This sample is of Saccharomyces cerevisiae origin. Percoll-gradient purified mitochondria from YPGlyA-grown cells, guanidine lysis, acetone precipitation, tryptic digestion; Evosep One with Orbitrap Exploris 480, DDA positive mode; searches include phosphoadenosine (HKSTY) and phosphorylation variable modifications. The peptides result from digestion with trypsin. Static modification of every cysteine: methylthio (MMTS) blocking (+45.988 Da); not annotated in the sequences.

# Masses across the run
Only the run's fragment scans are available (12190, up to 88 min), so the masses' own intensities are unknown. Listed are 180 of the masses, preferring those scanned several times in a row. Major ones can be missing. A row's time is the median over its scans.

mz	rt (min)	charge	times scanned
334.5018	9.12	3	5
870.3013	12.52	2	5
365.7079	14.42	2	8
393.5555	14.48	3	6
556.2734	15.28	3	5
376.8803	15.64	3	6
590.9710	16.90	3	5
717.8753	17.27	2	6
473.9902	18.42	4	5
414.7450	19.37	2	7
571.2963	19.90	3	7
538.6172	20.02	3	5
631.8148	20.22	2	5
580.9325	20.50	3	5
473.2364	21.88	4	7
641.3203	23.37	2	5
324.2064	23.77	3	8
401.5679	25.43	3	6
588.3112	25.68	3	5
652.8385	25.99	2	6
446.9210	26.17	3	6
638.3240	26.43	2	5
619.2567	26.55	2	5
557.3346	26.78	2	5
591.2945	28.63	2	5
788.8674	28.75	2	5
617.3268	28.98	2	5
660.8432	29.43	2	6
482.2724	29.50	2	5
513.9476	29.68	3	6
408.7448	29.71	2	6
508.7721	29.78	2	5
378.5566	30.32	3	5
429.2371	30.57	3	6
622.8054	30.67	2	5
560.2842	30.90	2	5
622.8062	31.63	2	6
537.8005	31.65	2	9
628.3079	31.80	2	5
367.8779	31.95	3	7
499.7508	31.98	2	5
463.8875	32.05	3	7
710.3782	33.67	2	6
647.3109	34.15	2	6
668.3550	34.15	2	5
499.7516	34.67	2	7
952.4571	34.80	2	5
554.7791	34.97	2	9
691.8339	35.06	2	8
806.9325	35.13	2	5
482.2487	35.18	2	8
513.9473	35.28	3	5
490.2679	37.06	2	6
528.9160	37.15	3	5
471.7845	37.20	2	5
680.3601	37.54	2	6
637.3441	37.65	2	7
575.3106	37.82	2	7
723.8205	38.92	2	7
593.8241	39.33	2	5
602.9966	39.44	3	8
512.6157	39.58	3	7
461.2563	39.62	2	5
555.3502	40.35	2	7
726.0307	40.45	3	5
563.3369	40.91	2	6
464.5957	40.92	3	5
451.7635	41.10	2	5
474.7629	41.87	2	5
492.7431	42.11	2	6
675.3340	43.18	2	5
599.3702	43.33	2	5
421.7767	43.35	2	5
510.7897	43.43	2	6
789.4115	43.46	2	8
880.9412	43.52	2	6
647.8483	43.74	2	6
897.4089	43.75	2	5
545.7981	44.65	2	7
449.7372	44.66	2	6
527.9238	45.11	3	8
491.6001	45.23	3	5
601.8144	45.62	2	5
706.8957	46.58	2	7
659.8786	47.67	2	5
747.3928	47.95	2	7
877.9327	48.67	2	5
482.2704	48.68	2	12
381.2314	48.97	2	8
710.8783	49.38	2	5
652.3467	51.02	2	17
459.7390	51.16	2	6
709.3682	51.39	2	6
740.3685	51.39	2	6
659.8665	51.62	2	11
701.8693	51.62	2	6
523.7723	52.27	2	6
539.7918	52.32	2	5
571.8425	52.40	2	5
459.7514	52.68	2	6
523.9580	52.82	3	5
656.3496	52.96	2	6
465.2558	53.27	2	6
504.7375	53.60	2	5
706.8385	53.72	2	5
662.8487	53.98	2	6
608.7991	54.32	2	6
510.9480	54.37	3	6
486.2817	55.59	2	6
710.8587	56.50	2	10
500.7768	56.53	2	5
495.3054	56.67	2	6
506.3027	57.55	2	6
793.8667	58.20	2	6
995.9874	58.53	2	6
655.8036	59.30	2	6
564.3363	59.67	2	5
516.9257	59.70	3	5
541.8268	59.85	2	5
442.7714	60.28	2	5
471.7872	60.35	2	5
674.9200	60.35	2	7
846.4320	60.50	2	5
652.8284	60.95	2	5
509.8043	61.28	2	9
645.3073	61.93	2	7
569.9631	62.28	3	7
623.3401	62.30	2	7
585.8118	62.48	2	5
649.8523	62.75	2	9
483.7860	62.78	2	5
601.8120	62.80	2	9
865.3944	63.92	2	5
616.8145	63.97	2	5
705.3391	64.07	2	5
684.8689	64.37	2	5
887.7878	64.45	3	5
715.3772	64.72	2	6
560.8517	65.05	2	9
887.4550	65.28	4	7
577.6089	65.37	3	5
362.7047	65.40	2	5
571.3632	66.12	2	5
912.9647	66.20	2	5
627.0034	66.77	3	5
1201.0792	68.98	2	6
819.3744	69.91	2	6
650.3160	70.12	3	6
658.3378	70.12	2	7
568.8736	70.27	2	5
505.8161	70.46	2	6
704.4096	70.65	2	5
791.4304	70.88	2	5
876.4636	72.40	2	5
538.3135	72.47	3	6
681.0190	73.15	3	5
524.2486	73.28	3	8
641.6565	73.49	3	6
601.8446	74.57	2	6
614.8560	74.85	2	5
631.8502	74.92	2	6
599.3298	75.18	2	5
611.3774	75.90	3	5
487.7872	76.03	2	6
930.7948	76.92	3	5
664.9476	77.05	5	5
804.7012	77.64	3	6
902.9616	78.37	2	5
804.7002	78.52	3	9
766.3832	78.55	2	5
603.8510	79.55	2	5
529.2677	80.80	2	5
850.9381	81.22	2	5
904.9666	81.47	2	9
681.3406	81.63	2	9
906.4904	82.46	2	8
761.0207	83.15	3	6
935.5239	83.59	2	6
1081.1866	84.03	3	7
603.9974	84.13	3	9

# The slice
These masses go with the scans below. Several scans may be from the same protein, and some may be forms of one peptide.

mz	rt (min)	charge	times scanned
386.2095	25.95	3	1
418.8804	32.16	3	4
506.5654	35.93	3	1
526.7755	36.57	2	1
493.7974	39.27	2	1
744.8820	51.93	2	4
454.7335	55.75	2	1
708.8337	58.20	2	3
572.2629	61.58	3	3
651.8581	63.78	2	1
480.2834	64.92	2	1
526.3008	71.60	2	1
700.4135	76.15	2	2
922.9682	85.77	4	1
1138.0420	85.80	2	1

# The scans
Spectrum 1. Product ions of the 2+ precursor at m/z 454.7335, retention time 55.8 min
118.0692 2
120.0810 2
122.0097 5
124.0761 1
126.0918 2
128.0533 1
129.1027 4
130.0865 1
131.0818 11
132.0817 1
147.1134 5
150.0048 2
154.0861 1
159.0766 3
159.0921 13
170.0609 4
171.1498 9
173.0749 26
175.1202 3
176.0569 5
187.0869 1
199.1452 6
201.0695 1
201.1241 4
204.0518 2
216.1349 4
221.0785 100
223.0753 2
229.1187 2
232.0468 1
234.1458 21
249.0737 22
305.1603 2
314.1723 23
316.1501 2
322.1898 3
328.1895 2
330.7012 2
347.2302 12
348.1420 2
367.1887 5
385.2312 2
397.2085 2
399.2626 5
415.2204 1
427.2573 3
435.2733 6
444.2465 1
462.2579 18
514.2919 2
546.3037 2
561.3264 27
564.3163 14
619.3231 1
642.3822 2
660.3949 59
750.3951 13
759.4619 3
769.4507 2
Annotation: y1 (147.11) | y2 (234.15) | y3 (347.23) | y4 (462.26) | y5 (561.33) | y6 (660.39) | y6^2 (330.70) | y7 (759.46) | b2 (249.07) | b3 (348.14) | y1-18 (129.10) | y1-17 (130.09) | y2-18 (216.13) | y4-18 (444.25) | y6-18 (642.38) | y6-17^2 (322.19) | a1 (122.01) | a2 (221.08) | internal VV-28 (171.15) | internal VV (199.15) | internal IS (201.12) | internal DI (229.12) | internal VVD (314.17) | internal DIS (316.15) | internal VDI (328.19) | internal VDIS (415.22) | internal VVDI (427.26)
Candidate: CVVVDISK (confident, 99%)

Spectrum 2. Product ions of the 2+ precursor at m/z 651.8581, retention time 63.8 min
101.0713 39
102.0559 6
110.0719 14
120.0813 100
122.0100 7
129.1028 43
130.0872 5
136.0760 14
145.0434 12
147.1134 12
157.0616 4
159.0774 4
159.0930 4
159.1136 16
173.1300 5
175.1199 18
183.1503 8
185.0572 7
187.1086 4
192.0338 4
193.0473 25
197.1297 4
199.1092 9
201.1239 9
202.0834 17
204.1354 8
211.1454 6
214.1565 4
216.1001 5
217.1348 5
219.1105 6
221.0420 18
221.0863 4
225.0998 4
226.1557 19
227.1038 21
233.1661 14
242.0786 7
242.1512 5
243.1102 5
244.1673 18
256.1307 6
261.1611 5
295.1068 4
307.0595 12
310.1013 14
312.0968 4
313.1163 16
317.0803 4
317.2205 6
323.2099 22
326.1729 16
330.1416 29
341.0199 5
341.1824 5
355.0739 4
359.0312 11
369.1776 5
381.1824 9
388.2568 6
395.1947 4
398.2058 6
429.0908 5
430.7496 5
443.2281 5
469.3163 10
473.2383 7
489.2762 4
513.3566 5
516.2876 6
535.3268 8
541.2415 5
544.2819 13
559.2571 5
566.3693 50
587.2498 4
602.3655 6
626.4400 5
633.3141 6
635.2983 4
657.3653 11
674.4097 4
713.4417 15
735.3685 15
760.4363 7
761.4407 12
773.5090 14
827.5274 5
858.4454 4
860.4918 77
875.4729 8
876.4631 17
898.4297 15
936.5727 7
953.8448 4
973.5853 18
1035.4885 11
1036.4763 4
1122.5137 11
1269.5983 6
Annotation: y1 (147.11) | y2 (204.14) | y3 (317.22) | y4 (388.26) | y5 (535.33) | y8 (860.49) | y8^2 (430.75) | y9 (973.59) | b2 (202.08) | b3 (330.14) | b4 (443.23) | y1-18 (129.10) | y1-17 (130.09) | y2-17 (187.11) | b2-17 (185.06) | b3-17 (313.12) | b8-17 (898.43) | internal ALG (242.15) | internal PLD (326.17) | internal PLDF (473.24) | internal PLDFA (544.28) | internal PLDFAL (657.37) | Imm-Q (101.07) | Imm-F (120.08)
Candidate: SNQLPLDFALGK (confident, 99%)
From: Ferrochelatase, mitochondrial (HEM15, P16622)

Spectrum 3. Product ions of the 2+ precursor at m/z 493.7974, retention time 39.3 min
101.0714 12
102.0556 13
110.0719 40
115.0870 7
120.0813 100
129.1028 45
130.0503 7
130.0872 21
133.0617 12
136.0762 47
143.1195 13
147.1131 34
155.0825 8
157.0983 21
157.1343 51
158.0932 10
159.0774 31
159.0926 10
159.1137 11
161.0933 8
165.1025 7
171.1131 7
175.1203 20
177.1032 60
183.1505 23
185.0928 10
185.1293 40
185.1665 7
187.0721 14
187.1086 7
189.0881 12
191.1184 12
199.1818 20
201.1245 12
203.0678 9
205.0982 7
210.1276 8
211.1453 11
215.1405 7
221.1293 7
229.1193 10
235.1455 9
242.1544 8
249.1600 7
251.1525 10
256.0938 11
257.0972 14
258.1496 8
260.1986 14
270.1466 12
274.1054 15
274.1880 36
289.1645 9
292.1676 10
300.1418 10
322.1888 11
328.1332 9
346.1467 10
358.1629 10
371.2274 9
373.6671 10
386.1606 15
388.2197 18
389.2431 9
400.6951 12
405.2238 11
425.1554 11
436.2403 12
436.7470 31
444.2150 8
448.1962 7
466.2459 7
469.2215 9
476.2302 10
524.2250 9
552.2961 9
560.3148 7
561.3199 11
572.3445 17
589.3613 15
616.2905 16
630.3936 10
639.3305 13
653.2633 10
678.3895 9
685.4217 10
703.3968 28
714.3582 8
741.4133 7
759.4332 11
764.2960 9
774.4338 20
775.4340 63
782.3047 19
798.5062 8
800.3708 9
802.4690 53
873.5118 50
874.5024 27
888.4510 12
Annotation: y1 (147.11) | y2 (260.20) | y3 (389.24) | y5 (589.36) | y6 (703.40) | y7 (802.47) | y8 (873.51) | b2 (185.13) | y1-18 (129.10) | y1-17 (130.09) | y3-18 (371.23) | a2 (157.13) | Imm-E (102.06)
Candidate: IAVNSLELK (confident, 99%)
From: Mitochondrial Rho GTPase 1 (GEM1, P39722)
Probably mixed in: GFEEVCEK, 2+, precursor 493.70. Ions: b2 (205.10) | y3 (425.16) | y4 (524.23) | y5 (653.26) | y6 (782.30)

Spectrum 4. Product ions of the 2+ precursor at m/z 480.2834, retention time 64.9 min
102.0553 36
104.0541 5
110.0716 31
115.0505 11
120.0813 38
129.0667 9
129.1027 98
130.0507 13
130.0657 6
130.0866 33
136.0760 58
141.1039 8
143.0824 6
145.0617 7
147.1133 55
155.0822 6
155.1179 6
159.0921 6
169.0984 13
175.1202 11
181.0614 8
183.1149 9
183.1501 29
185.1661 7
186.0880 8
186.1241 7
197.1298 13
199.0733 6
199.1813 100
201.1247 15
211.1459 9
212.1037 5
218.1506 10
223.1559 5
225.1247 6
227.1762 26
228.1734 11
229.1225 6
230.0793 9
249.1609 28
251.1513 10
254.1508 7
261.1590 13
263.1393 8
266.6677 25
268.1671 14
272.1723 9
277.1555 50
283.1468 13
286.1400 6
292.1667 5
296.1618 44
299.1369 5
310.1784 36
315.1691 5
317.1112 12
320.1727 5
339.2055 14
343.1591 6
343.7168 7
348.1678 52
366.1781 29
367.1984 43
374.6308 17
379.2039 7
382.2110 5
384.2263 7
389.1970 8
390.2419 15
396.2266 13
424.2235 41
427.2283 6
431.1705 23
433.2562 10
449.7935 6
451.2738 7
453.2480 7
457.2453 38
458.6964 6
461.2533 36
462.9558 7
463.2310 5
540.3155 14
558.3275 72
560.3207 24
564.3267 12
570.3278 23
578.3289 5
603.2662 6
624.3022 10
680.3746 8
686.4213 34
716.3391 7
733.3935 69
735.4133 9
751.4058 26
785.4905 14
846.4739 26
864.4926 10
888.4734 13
Annotation: y1 (147.11) | y2 (310.18) | y3 (457.25) | y4 (570.33) | y5 (733.39) | y5^2 (367.20) | y6 (846.47) | b2 (227.18) | b3 (390.24) | y1-18 (129.10) | y1-17 (130.09) | y2-18 (292.17) | y4-17^2 (277.16) | a2 (199.18) | internal YLF (424.22) | Imm-F (120.08) | Imm-Y (136.08)
Candidate: LLYLFYK (confident, 99%)
From: Uncharacterized protein YKL065W-A (YKL065W-A, Q2V2P2)

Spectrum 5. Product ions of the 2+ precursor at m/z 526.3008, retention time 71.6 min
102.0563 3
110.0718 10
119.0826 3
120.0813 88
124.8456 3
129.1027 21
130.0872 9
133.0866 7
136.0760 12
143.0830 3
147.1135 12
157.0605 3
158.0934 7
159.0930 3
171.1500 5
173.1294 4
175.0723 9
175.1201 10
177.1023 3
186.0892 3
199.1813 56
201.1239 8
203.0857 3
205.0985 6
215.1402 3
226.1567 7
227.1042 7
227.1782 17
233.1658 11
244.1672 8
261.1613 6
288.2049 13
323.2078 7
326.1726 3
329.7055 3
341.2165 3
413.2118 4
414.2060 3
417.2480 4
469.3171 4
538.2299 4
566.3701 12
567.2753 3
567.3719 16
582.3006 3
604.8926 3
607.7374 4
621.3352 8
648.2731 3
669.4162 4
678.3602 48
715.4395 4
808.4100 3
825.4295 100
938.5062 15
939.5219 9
Annotation: y1 (175.12) | y2 (288.20) | y3 (417.25) | y5 (621.34) | y6 (678.36) | y7 (825.43) | y8 (938.51) | b2 (227.18) | y1-17 (158.09) | y7-17 (808.41) | a2 (199.18) | internal FG-28 (177.10) | internal FG (205.10) | internal LF-28 (233.17) | internal LF (261.16) | Imm-E (102.06) | Imm-F (120.08)
Candidate: ILFGGFEIR (confident, 99%)
From: Mitochondrial translation factor ATP22 (ATP22, P50273)

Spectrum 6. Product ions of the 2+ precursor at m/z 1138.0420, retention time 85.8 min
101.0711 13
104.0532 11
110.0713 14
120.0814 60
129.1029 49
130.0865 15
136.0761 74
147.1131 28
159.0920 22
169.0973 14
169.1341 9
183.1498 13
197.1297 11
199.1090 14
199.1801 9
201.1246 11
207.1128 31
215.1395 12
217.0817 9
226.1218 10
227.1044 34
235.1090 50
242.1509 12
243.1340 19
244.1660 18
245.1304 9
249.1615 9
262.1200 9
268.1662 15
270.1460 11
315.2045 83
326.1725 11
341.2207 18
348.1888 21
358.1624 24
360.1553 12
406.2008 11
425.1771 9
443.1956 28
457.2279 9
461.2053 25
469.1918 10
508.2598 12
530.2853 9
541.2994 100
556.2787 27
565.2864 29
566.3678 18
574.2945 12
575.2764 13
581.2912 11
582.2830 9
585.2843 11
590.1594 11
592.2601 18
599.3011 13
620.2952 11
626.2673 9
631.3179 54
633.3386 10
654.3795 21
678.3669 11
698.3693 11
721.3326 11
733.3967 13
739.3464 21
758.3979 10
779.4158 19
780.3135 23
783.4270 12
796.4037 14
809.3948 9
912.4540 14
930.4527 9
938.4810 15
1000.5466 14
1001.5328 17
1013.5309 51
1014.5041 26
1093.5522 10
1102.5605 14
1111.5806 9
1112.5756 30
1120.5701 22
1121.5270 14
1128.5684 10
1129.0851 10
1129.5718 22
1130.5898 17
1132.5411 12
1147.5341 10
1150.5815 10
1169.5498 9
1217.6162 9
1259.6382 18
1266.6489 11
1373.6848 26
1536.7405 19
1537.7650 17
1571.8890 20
Annotation: y1 (147.11) | y3 (315.20) | y5 (541.30) | y6 (654.38) | y7 (783.43) | y8 (912.45) | y9 (1013.53) | y10 (1112.58) | y11 (1259.64) | y12 (1373.68) | y13 (1536.74) | b2 (235.11) | b3 (348.19) | b5 (592.26) | y1-18 (129.10) | y1-17 (130.09) | y2-17 (201.12) | b6-18 (721.33) | a2 (207.11) | internal LED (358.16) | Imm-F (120.08) | Imm-Y (136.08)
Candidate: AYLEDFYNFVTEEIPEPAK (confident, 99%)
From: V-type proton ATPase subunit d (VMA6, P32366)

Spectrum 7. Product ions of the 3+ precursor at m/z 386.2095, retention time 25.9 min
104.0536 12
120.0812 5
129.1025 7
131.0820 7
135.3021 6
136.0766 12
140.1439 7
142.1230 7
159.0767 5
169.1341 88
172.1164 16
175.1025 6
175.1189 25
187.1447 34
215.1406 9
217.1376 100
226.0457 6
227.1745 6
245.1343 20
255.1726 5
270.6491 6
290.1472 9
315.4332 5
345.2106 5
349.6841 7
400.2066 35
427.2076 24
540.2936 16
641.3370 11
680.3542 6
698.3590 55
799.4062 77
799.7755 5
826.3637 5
Annotation: y1 (175.12) | y2 (290.15) | y3 (427.21) | y4 (540.29) | y4^2 (270.65) | y5 (641.34) | y6 (698.36) | y6^2 (349.68) | y7 (799.41) | y7^2 (400.21) | b2 (245.13) | y6-18 (680.35) | a2 (217.14) | internal TG-28 (131.08) | internal TG (159.08) | internal IT-28 (187.14) | internal IT (215.14) | Imm-M (104.05)
Candidate: LMITGTIHDR (confident, 99%)
From: V-type proton ATPase subunit d (VMA6, P32366)

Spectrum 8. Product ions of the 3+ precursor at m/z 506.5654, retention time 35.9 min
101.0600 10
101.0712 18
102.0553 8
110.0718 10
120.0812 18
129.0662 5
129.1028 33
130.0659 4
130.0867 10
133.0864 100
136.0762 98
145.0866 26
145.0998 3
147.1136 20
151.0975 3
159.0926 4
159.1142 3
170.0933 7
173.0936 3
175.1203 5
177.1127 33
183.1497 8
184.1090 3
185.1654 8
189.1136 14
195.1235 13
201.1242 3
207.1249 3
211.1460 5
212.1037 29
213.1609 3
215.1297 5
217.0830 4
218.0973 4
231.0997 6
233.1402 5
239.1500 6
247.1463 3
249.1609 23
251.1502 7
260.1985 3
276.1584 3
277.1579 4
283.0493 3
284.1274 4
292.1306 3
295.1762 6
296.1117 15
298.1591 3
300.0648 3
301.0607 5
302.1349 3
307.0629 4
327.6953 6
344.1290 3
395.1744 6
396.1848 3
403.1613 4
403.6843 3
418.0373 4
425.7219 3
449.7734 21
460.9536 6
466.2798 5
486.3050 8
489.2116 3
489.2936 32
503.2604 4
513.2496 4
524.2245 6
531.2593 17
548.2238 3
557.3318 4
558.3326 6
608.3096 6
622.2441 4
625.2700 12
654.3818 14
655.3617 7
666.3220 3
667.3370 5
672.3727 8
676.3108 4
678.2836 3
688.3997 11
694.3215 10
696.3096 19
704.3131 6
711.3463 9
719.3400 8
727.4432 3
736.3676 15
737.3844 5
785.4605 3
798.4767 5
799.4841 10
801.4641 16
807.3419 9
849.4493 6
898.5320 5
Annotation: y1 (147.11) | y2 (296.11) | y4 (524.22) | y5 (625.27) | y6 (696.31) | b4 (531.26) | b5 (694.32) | y1-18 (129.10) | y1-17 (130.09) | y7-17 (807.34) | y7-18^2 (403.68) | b2-17 (298.16) | b4-18 (513.25) | b5-18 (676.31) | a4 (503.26) | internal ATE-18 (284.13) | internal ATE (302.13) | internal WSE (403.16) | Imm-Q (101.07) | Imm-E (102.06) | Imm-Y (136.08) | Imm-W (159.09)
Candidate: KWSEYQATEVCK (confident, 99%)
From: Ferrochelatase, mitochondrial (HEM15, P16622)

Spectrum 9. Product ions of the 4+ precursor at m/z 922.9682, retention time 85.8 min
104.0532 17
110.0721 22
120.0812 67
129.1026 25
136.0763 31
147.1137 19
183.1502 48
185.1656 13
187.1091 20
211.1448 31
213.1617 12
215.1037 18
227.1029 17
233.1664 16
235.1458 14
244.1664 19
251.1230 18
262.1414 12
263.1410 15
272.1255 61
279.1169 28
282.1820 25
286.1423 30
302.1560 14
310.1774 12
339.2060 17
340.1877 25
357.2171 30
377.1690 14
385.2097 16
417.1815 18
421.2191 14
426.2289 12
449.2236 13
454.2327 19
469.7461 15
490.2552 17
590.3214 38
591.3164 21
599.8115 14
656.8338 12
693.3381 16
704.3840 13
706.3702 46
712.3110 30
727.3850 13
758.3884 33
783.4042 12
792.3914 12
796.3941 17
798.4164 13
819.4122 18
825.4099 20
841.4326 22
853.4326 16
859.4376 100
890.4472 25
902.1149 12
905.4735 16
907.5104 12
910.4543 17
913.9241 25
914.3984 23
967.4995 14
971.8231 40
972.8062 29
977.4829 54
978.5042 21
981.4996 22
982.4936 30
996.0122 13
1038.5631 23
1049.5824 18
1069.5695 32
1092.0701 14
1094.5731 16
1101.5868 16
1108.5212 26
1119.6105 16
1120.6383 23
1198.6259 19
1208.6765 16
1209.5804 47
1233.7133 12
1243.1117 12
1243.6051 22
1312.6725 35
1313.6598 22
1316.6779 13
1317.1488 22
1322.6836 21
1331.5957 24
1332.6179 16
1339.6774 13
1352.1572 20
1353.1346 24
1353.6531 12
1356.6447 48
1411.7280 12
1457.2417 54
Annotation: y1 (147.11) | y2 (310.18) | y6 (712.31) | y7 (825.41) | y9 (981.50) | y10 (1094.57) | y11 (1209.58) | y12 (1322.68) | y22^2 (1243.11) | y24^2 (1352.16) | y26^2 (1457.24) | y26^3 (971.82) | b2 (215.10) | b3 (272.13) | b4 (385.21) | y1-18 (129.10) | y8-17^2 (454.23) | b7-18 (758.39) | a2 (187.11) | a4 (357.22) | internal PIA (282.18) | internal DGL (286.14) | internal GLM (302.16) | internal DGLM (417.18) | internal GLMF (449.22) | Imm-M (104.05) | Imm-H (110.07) | Imm-F (120.08) | Imm-Y (136.08) | y22^2 iso1 (1243.61)
Candidate: VDGLMFIPIAFTSDHIETLHEIDLGVIGESEYK (fairly confident, 90%)
From: Ferrochelatase, mitochondrial (HEM15, P16622)

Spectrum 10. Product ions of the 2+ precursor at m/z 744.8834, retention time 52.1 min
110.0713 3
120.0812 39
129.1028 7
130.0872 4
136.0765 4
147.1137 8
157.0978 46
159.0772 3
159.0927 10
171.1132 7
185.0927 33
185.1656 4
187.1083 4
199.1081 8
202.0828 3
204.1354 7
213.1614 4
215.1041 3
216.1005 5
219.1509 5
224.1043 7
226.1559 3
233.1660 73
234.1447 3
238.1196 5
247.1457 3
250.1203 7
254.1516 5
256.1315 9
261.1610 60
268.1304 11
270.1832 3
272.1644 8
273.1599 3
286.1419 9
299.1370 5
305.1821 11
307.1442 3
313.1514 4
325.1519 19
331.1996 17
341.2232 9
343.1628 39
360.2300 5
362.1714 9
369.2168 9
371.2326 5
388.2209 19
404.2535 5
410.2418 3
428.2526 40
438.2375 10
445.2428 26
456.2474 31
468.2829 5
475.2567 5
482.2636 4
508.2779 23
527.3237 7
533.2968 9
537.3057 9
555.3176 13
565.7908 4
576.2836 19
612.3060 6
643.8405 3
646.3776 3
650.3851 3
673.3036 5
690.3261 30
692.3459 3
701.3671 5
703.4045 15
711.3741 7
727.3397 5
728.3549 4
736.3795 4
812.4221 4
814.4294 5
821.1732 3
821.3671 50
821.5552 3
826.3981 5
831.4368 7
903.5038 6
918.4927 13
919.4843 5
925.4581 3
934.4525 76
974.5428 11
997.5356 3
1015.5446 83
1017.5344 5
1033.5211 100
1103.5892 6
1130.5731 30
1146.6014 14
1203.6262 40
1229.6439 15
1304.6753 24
Annotation: y1 (147.11) | y2 (234.14) | y3 (331.20) | y4 (388.22) | y5 (445.24) | y6 (576.28) | y7 (690.33) | y8 (821.37) | y9 (934.45) | y10 (1033.52) | y11 (1146.60) | y12 (1203.63) | y13 (1304.68) | y14^2 (701.37) | b2 (185.09) | b3 (286.14) | b4 (343.16) | b5 (456.25) | b6 (555.32) | y1-18 (129.10) | y1-17 (130.09) | y7-17 (673.30) | y13-18^2 (643.84) | b3-18 (268.13) | b4-18 (325.15) | b5-18 (438.24) | b6-18 (537.31) | b7-18 (650.39) | a2 (157.10) | a5 (428.25) | a6 (527.32) | internal TG (159.08) | internal GI (171.11) | internal IV-28 (185.17) | internal PT (199.11) | internal IV (213.16) | internal PTG-18 (238.12) | internal PTG (256.13) | internal GIV (270.18) | internal GGPS (299.14) | internal PTGI (369.22) | internal TGIV (371.23) | internal PTGIV (468.28)
Candidate: SPTGIVLMNMGGPSK (confident, 99%)
From: Ferrochelatase, mitochondrial (HEM15, P16622)

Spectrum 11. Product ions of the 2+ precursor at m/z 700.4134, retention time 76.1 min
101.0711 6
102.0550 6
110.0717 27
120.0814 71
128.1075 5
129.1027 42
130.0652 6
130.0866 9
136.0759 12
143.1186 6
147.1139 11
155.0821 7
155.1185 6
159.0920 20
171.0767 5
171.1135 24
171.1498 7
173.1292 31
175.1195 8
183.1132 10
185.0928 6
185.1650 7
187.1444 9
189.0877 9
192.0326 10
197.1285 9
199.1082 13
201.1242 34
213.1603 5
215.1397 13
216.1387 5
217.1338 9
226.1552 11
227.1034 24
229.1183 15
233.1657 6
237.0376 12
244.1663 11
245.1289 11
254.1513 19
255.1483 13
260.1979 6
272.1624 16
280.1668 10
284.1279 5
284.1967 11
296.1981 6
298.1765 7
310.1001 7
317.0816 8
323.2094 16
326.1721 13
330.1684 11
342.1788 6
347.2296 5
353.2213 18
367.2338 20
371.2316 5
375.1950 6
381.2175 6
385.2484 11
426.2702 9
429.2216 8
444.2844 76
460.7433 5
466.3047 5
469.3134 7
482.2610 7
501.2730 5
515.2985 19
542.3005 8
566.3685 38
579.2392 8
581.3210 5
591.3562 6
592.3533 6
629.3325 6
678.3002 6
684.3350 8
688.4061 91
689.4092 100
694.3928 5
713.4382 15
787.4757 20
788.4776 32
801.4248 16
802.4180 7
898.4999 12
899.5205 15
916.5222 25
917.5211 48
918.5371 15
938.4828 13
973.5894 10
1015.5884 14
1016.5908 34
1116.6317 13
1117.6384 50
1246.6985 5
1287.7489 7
Annotation: y1 (147.11) | y2 (260.20) | y3 (347.23) | y4 (444.28) | y5 (591.36) | y6 (688.41) | y7 (787.48) | y8 (916.52) | y9 (1015.59) | y10 (1116.63) | b2 (171.11) | b3 (284.20) | b4 (385.25) | y1-18 (129.10) | y1-17 (130.09) | y4-18 (426.27) | y8-18 (898.50) | b4-18 (367.23) | b5-18 (466.30) | a2 (143.12) | internal GIT-18 (254.15) | internal GIT (272.16) | internal PSL-18 (280.17) | internal PSL (298.18) | internal EVP (326.17) | internal TVE (330.17) | internal GITV (371.23) | internal PFPSL (542.30) | Imm-E (102.06) | Imm-F (120.08)
Candidate: LGITVEVPFPSLK (confident, 99%)
From: C-4 methylsterol oxidase ERG25 (ERG25, P53045)

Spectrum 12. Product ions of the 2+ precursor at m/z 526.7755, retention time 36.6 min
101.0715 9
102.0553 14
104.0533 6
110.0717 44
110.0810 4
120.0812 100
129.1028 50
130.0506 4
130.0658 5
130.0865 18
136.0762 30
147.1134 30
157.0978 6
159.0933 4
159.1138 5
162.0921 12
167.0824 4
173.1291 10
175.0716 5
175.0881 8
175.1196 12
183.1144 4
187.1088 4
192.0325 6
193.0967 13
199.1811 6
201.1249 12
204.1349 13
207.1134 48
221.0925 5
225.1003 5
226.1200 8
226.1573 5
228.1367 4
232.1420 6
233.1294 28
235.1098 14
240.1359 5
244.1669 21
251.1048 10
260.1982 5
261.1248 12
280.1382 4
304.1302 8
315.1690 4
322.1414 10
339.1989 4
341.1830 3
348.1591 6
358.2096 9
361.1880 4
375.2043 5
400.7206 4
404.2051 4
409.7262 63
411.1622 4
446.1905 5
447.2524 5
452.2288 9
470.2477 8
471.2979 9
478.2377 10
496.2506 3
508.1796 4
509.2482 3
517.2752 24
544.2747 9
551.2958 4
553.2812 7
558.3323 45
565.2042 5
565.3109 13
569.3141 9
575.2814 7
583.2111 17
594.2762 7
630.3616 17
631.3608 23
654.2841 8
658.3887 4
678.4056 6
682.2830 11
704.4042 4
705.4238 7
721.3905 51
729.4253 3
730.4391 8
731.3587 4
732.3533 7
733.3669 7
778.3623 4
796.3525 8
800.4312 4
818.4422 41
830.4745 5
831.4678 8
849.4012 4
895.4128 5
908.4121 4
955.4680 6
Annotation: y1 (147.11) | y2 (244.17) | y3 (358.21) | y4 (471.30) | y5 (558.33) | y6 (721.39) | y7 (818.44) | y7^2 (409.73) | b2 (235.11) | y1-18 (129.10) | y1-17 (130.09) | y2-18 (226.16) | y3-17 (341.18) | y7-18 (800.43) | y7-18^2 (400.72) | a2 (207.11) | internal SL-28 (173.13) | internal SL-18 (183.11) | internal SL (201.12) | internal LN (228.14) | internal PY-28 (233.13) | internal YS (251.10) | internal PY (261.12) | internal SLN (315.17) | internal SPY (348.16) | internal PYSLN (575.28) | Imm-F (120.08) | Imm-Y (136.08)
Candidate: FSPYSLNPK (confident, 99%)
From: Protein MSS51, mitochondrial (MSS51, P32335)

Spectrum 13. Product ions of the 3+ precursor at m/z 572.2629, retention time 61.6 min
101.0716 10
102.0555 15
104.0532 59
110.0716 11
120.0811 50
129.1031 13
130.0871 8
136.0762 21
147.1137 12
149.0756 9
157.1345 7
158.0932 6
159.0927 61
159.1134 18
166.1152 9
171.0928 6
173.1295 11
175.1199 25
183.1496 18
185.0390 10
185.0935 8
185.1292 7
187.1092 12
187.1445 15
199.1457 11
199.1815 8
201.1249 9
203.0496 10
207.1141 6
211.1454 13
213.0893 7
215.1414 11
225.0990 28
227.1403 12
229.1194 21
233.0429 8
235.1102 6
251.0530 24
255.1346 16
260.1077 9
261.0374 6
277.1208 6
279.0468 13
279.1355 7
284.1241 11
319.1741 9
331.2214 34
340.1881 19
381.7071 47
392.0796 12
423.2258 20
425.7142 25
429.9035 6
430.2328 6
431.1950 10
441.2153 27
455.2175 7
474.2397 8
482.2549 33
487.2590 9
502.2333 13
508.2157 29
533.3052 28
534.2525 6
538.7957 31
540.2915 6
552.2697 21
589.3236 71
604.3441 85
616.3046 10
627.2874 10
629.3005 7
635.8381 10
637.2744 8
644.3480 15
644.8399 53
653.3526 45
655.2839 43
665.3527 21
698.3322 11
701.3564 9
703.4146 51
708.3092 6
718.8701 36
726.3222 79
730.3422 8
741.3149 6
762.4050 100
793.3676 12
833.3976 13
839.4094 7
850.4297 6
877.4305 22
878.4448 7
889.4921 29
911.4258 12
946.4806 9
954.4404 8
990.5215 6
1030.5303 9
Annotation: y1 (175.12) | y2 (331.22) | y2^2 (166.12) | y7 (850.43) | y7^2 (425.71) | y8^2 (482.25) | y9^2 (538.80) | y10^2 (589.32) | y11^2 (653.35) | y12^2 (718.87) | y13^2 (793.37) | b2 (279.05) | y1-17 (158.09) | y5-17 (629.30) | y7-17 (833.40) | y8-17 (946.48) | y11-18^2 (644.35) | y11-17^2 (644.84) | b2-18 (261.04) | b3-18 (392.08) | a1 (102.06) | a2 (251.05) | internal MQTL (474.24) | Imm-Q (101.07) | Imm-M (104.05) | Imm-F (120.08)
Candidate: ECMQTLLGFEADRR (confident, 99%)
From: V-type proton ATPase subunit d (VMA6, P32366)

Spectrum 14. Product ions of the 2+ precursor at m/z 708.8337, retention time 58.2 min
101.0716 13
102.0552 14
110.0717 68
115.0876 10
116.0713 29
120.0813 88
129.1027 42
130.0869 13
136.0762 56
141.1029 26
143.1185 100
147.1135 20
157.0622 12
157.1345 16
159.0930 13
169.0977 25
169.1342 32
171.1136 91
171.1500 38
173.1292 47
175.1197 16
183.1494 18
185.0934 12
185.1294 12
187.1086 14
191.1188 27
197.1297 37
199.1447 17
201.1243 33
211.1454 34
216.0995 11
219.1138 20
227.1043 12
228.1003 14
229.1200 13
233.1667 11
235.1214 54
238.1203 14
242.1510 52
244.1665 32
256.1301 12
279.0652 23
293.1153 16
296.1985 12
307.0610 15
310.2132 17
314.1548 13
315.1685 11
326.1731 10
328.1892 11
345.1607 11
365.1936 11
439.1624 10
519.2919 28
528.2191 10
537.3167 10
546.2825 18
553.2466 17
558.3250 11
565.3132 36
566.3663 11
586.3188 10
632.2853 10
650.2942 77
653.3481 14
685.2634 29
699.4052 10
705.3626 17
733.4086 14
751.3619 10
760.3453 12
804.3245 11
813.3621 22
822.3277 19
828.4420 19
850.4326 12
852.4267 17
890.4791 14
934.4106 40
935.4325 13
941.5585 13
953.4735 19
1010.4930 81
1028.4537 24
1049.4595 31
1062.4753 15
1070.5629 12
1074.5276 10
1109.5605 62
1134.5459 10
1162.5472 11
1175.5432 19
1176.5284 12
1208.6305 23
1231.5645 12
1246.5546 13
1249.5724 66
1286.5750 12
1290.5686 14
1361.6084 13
Annotation: y4 (553.25) | y5 (650.29) | y6 (813.36) | y8 (1028.45) | y10 (1246.55) | b2 (171.11) | b3 (242.15) | y5-18 (632.29) | a2 (143.12) | Imm-Q (101.07) | Imm-H (110.07) | Imm-F (120.08) | Imm-Y (136.08)
Candidate: AVAFSQYPHFSY (confident, 99%)
From: Ferrochelatase, mitochondrial (HEM15, P16622)

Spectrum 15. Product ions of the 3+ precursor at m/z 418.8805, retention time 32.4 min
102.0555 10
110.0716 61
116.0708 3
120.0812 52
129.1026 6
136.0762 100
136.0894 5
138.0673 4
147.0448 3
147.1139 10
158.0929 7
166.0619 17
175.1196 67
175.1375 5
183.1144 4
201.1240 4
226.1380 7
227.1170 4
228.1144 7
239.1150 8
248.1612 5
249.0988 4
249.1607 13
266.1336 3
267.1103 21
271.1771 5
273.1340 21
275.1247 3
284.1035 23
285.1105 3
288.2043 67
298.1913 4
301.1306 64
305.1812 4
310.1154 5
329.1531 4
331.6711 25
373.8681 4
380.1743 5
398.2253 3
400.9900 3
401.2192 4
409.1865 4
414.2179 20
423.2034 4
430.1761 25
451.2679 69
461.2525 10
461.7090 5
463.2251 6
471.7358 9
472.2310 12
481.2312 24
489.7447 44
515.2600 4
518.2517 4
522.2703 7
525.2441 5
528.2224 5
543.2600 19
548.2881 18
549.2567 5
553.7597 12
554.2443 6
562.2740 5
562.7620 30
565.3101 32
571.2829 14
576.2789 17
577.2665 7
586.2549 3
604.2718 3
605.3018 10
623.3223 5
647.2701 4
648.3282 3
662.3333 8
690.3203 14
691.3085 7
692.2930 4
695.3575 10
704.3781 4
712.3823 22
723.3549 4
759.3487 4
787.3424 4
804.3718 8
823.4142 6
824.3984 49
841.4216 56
Annotation: y1 (175.12) | y2 (288.20) | y3 (451.27) | y3^2 (226.14) | y4 (565.31) | y5 (712.38) | y6 (841.42) | y7^2 (489.74) | y8^2 (571.28) | b3 (414.22) | b4 (543.26) | b5 (690.32) | b6 (804.37) | y1-17 (158.09) | y2-17 (271.18) | y2-17^2 (136.09) | y4-17 (548.29) | y5-17 (695.36) | y6-18 (823.41) | y6-17 (824.40) | y7-17^2 (481.23) | y8-18^2 (562.27) | y8-17^2 (562.76) | b4-18 (525.24) | b6-17 (787.34) | a2 (249.16) | a4 (515.26) | a5 (662.33) | internal HE-28 (239.12) | internal HE-18 (249.10) | internal HE (267.11) | internal YH-28 (273.13) | internal YH (301.13) | internal YHE (430.18) | internal HEFN (528.22) | Imm-E (102.06) | Imm-H (110.07) | Imm-F (120.08) | Imm-Y (136.08)
Candidate: LYHEFNYIR (confident, 99%)
From: V-type proton ATPase subunit d (VMA6, P32366)

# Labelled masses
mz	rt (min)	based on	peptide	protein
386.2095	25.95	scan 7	LMITGTIHDR	VMA6
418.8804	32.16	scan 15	LYHEFNYIR	VMA6
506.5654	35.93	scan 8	KWSEYQATEVCK	HEM15
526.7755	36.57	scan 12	FSPYSLNPK	MSS51
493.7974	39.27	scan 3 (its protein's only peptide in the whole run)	IAVNSLELK	GEM1 (rests on one peptide)
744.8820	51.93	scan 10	SPTGIVLMNMGGPSK	HEM15
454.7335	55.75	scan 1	CVVVDISK	-
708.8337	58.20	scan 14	AVAFSQYPHFSY	HEM15
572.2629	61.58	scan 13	ECMQTLLGFEADRR	VMA6
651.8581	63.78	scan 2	SNQLPLDFALGK	HEM15
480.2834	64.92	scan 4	LLYLFYK	YKL065W-A
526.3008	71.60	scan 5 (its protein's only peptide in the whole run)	ILFGGFEIR	ATP22 (rests on one peptide)
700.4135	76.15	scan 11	LGITVEVPFPSLK	ERG25
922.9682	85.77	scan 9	VDGLMFIPIAFTSDHIETLHEIDLGVIGESEYK	HEM15
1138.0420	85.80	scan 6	AYLEDFYNFVTEEIPEPAK	VMA6

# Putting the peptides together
- Scans 2, 8, 9, 10 and 14: 5 peptides of Ferrochelatase, mitochondrial (HEM15, P16622). These scans cover residues 37-51, 106-117, 157-168, 298-330 and 364-375 of its 393 residues.
- Scans 6, 7, 13 and 15: 4 peptides of V-type proton ATPase subunit d (VMA6, P32366). These scans cover residues 76-84, 109-118 and 187-219 of its 345 residues.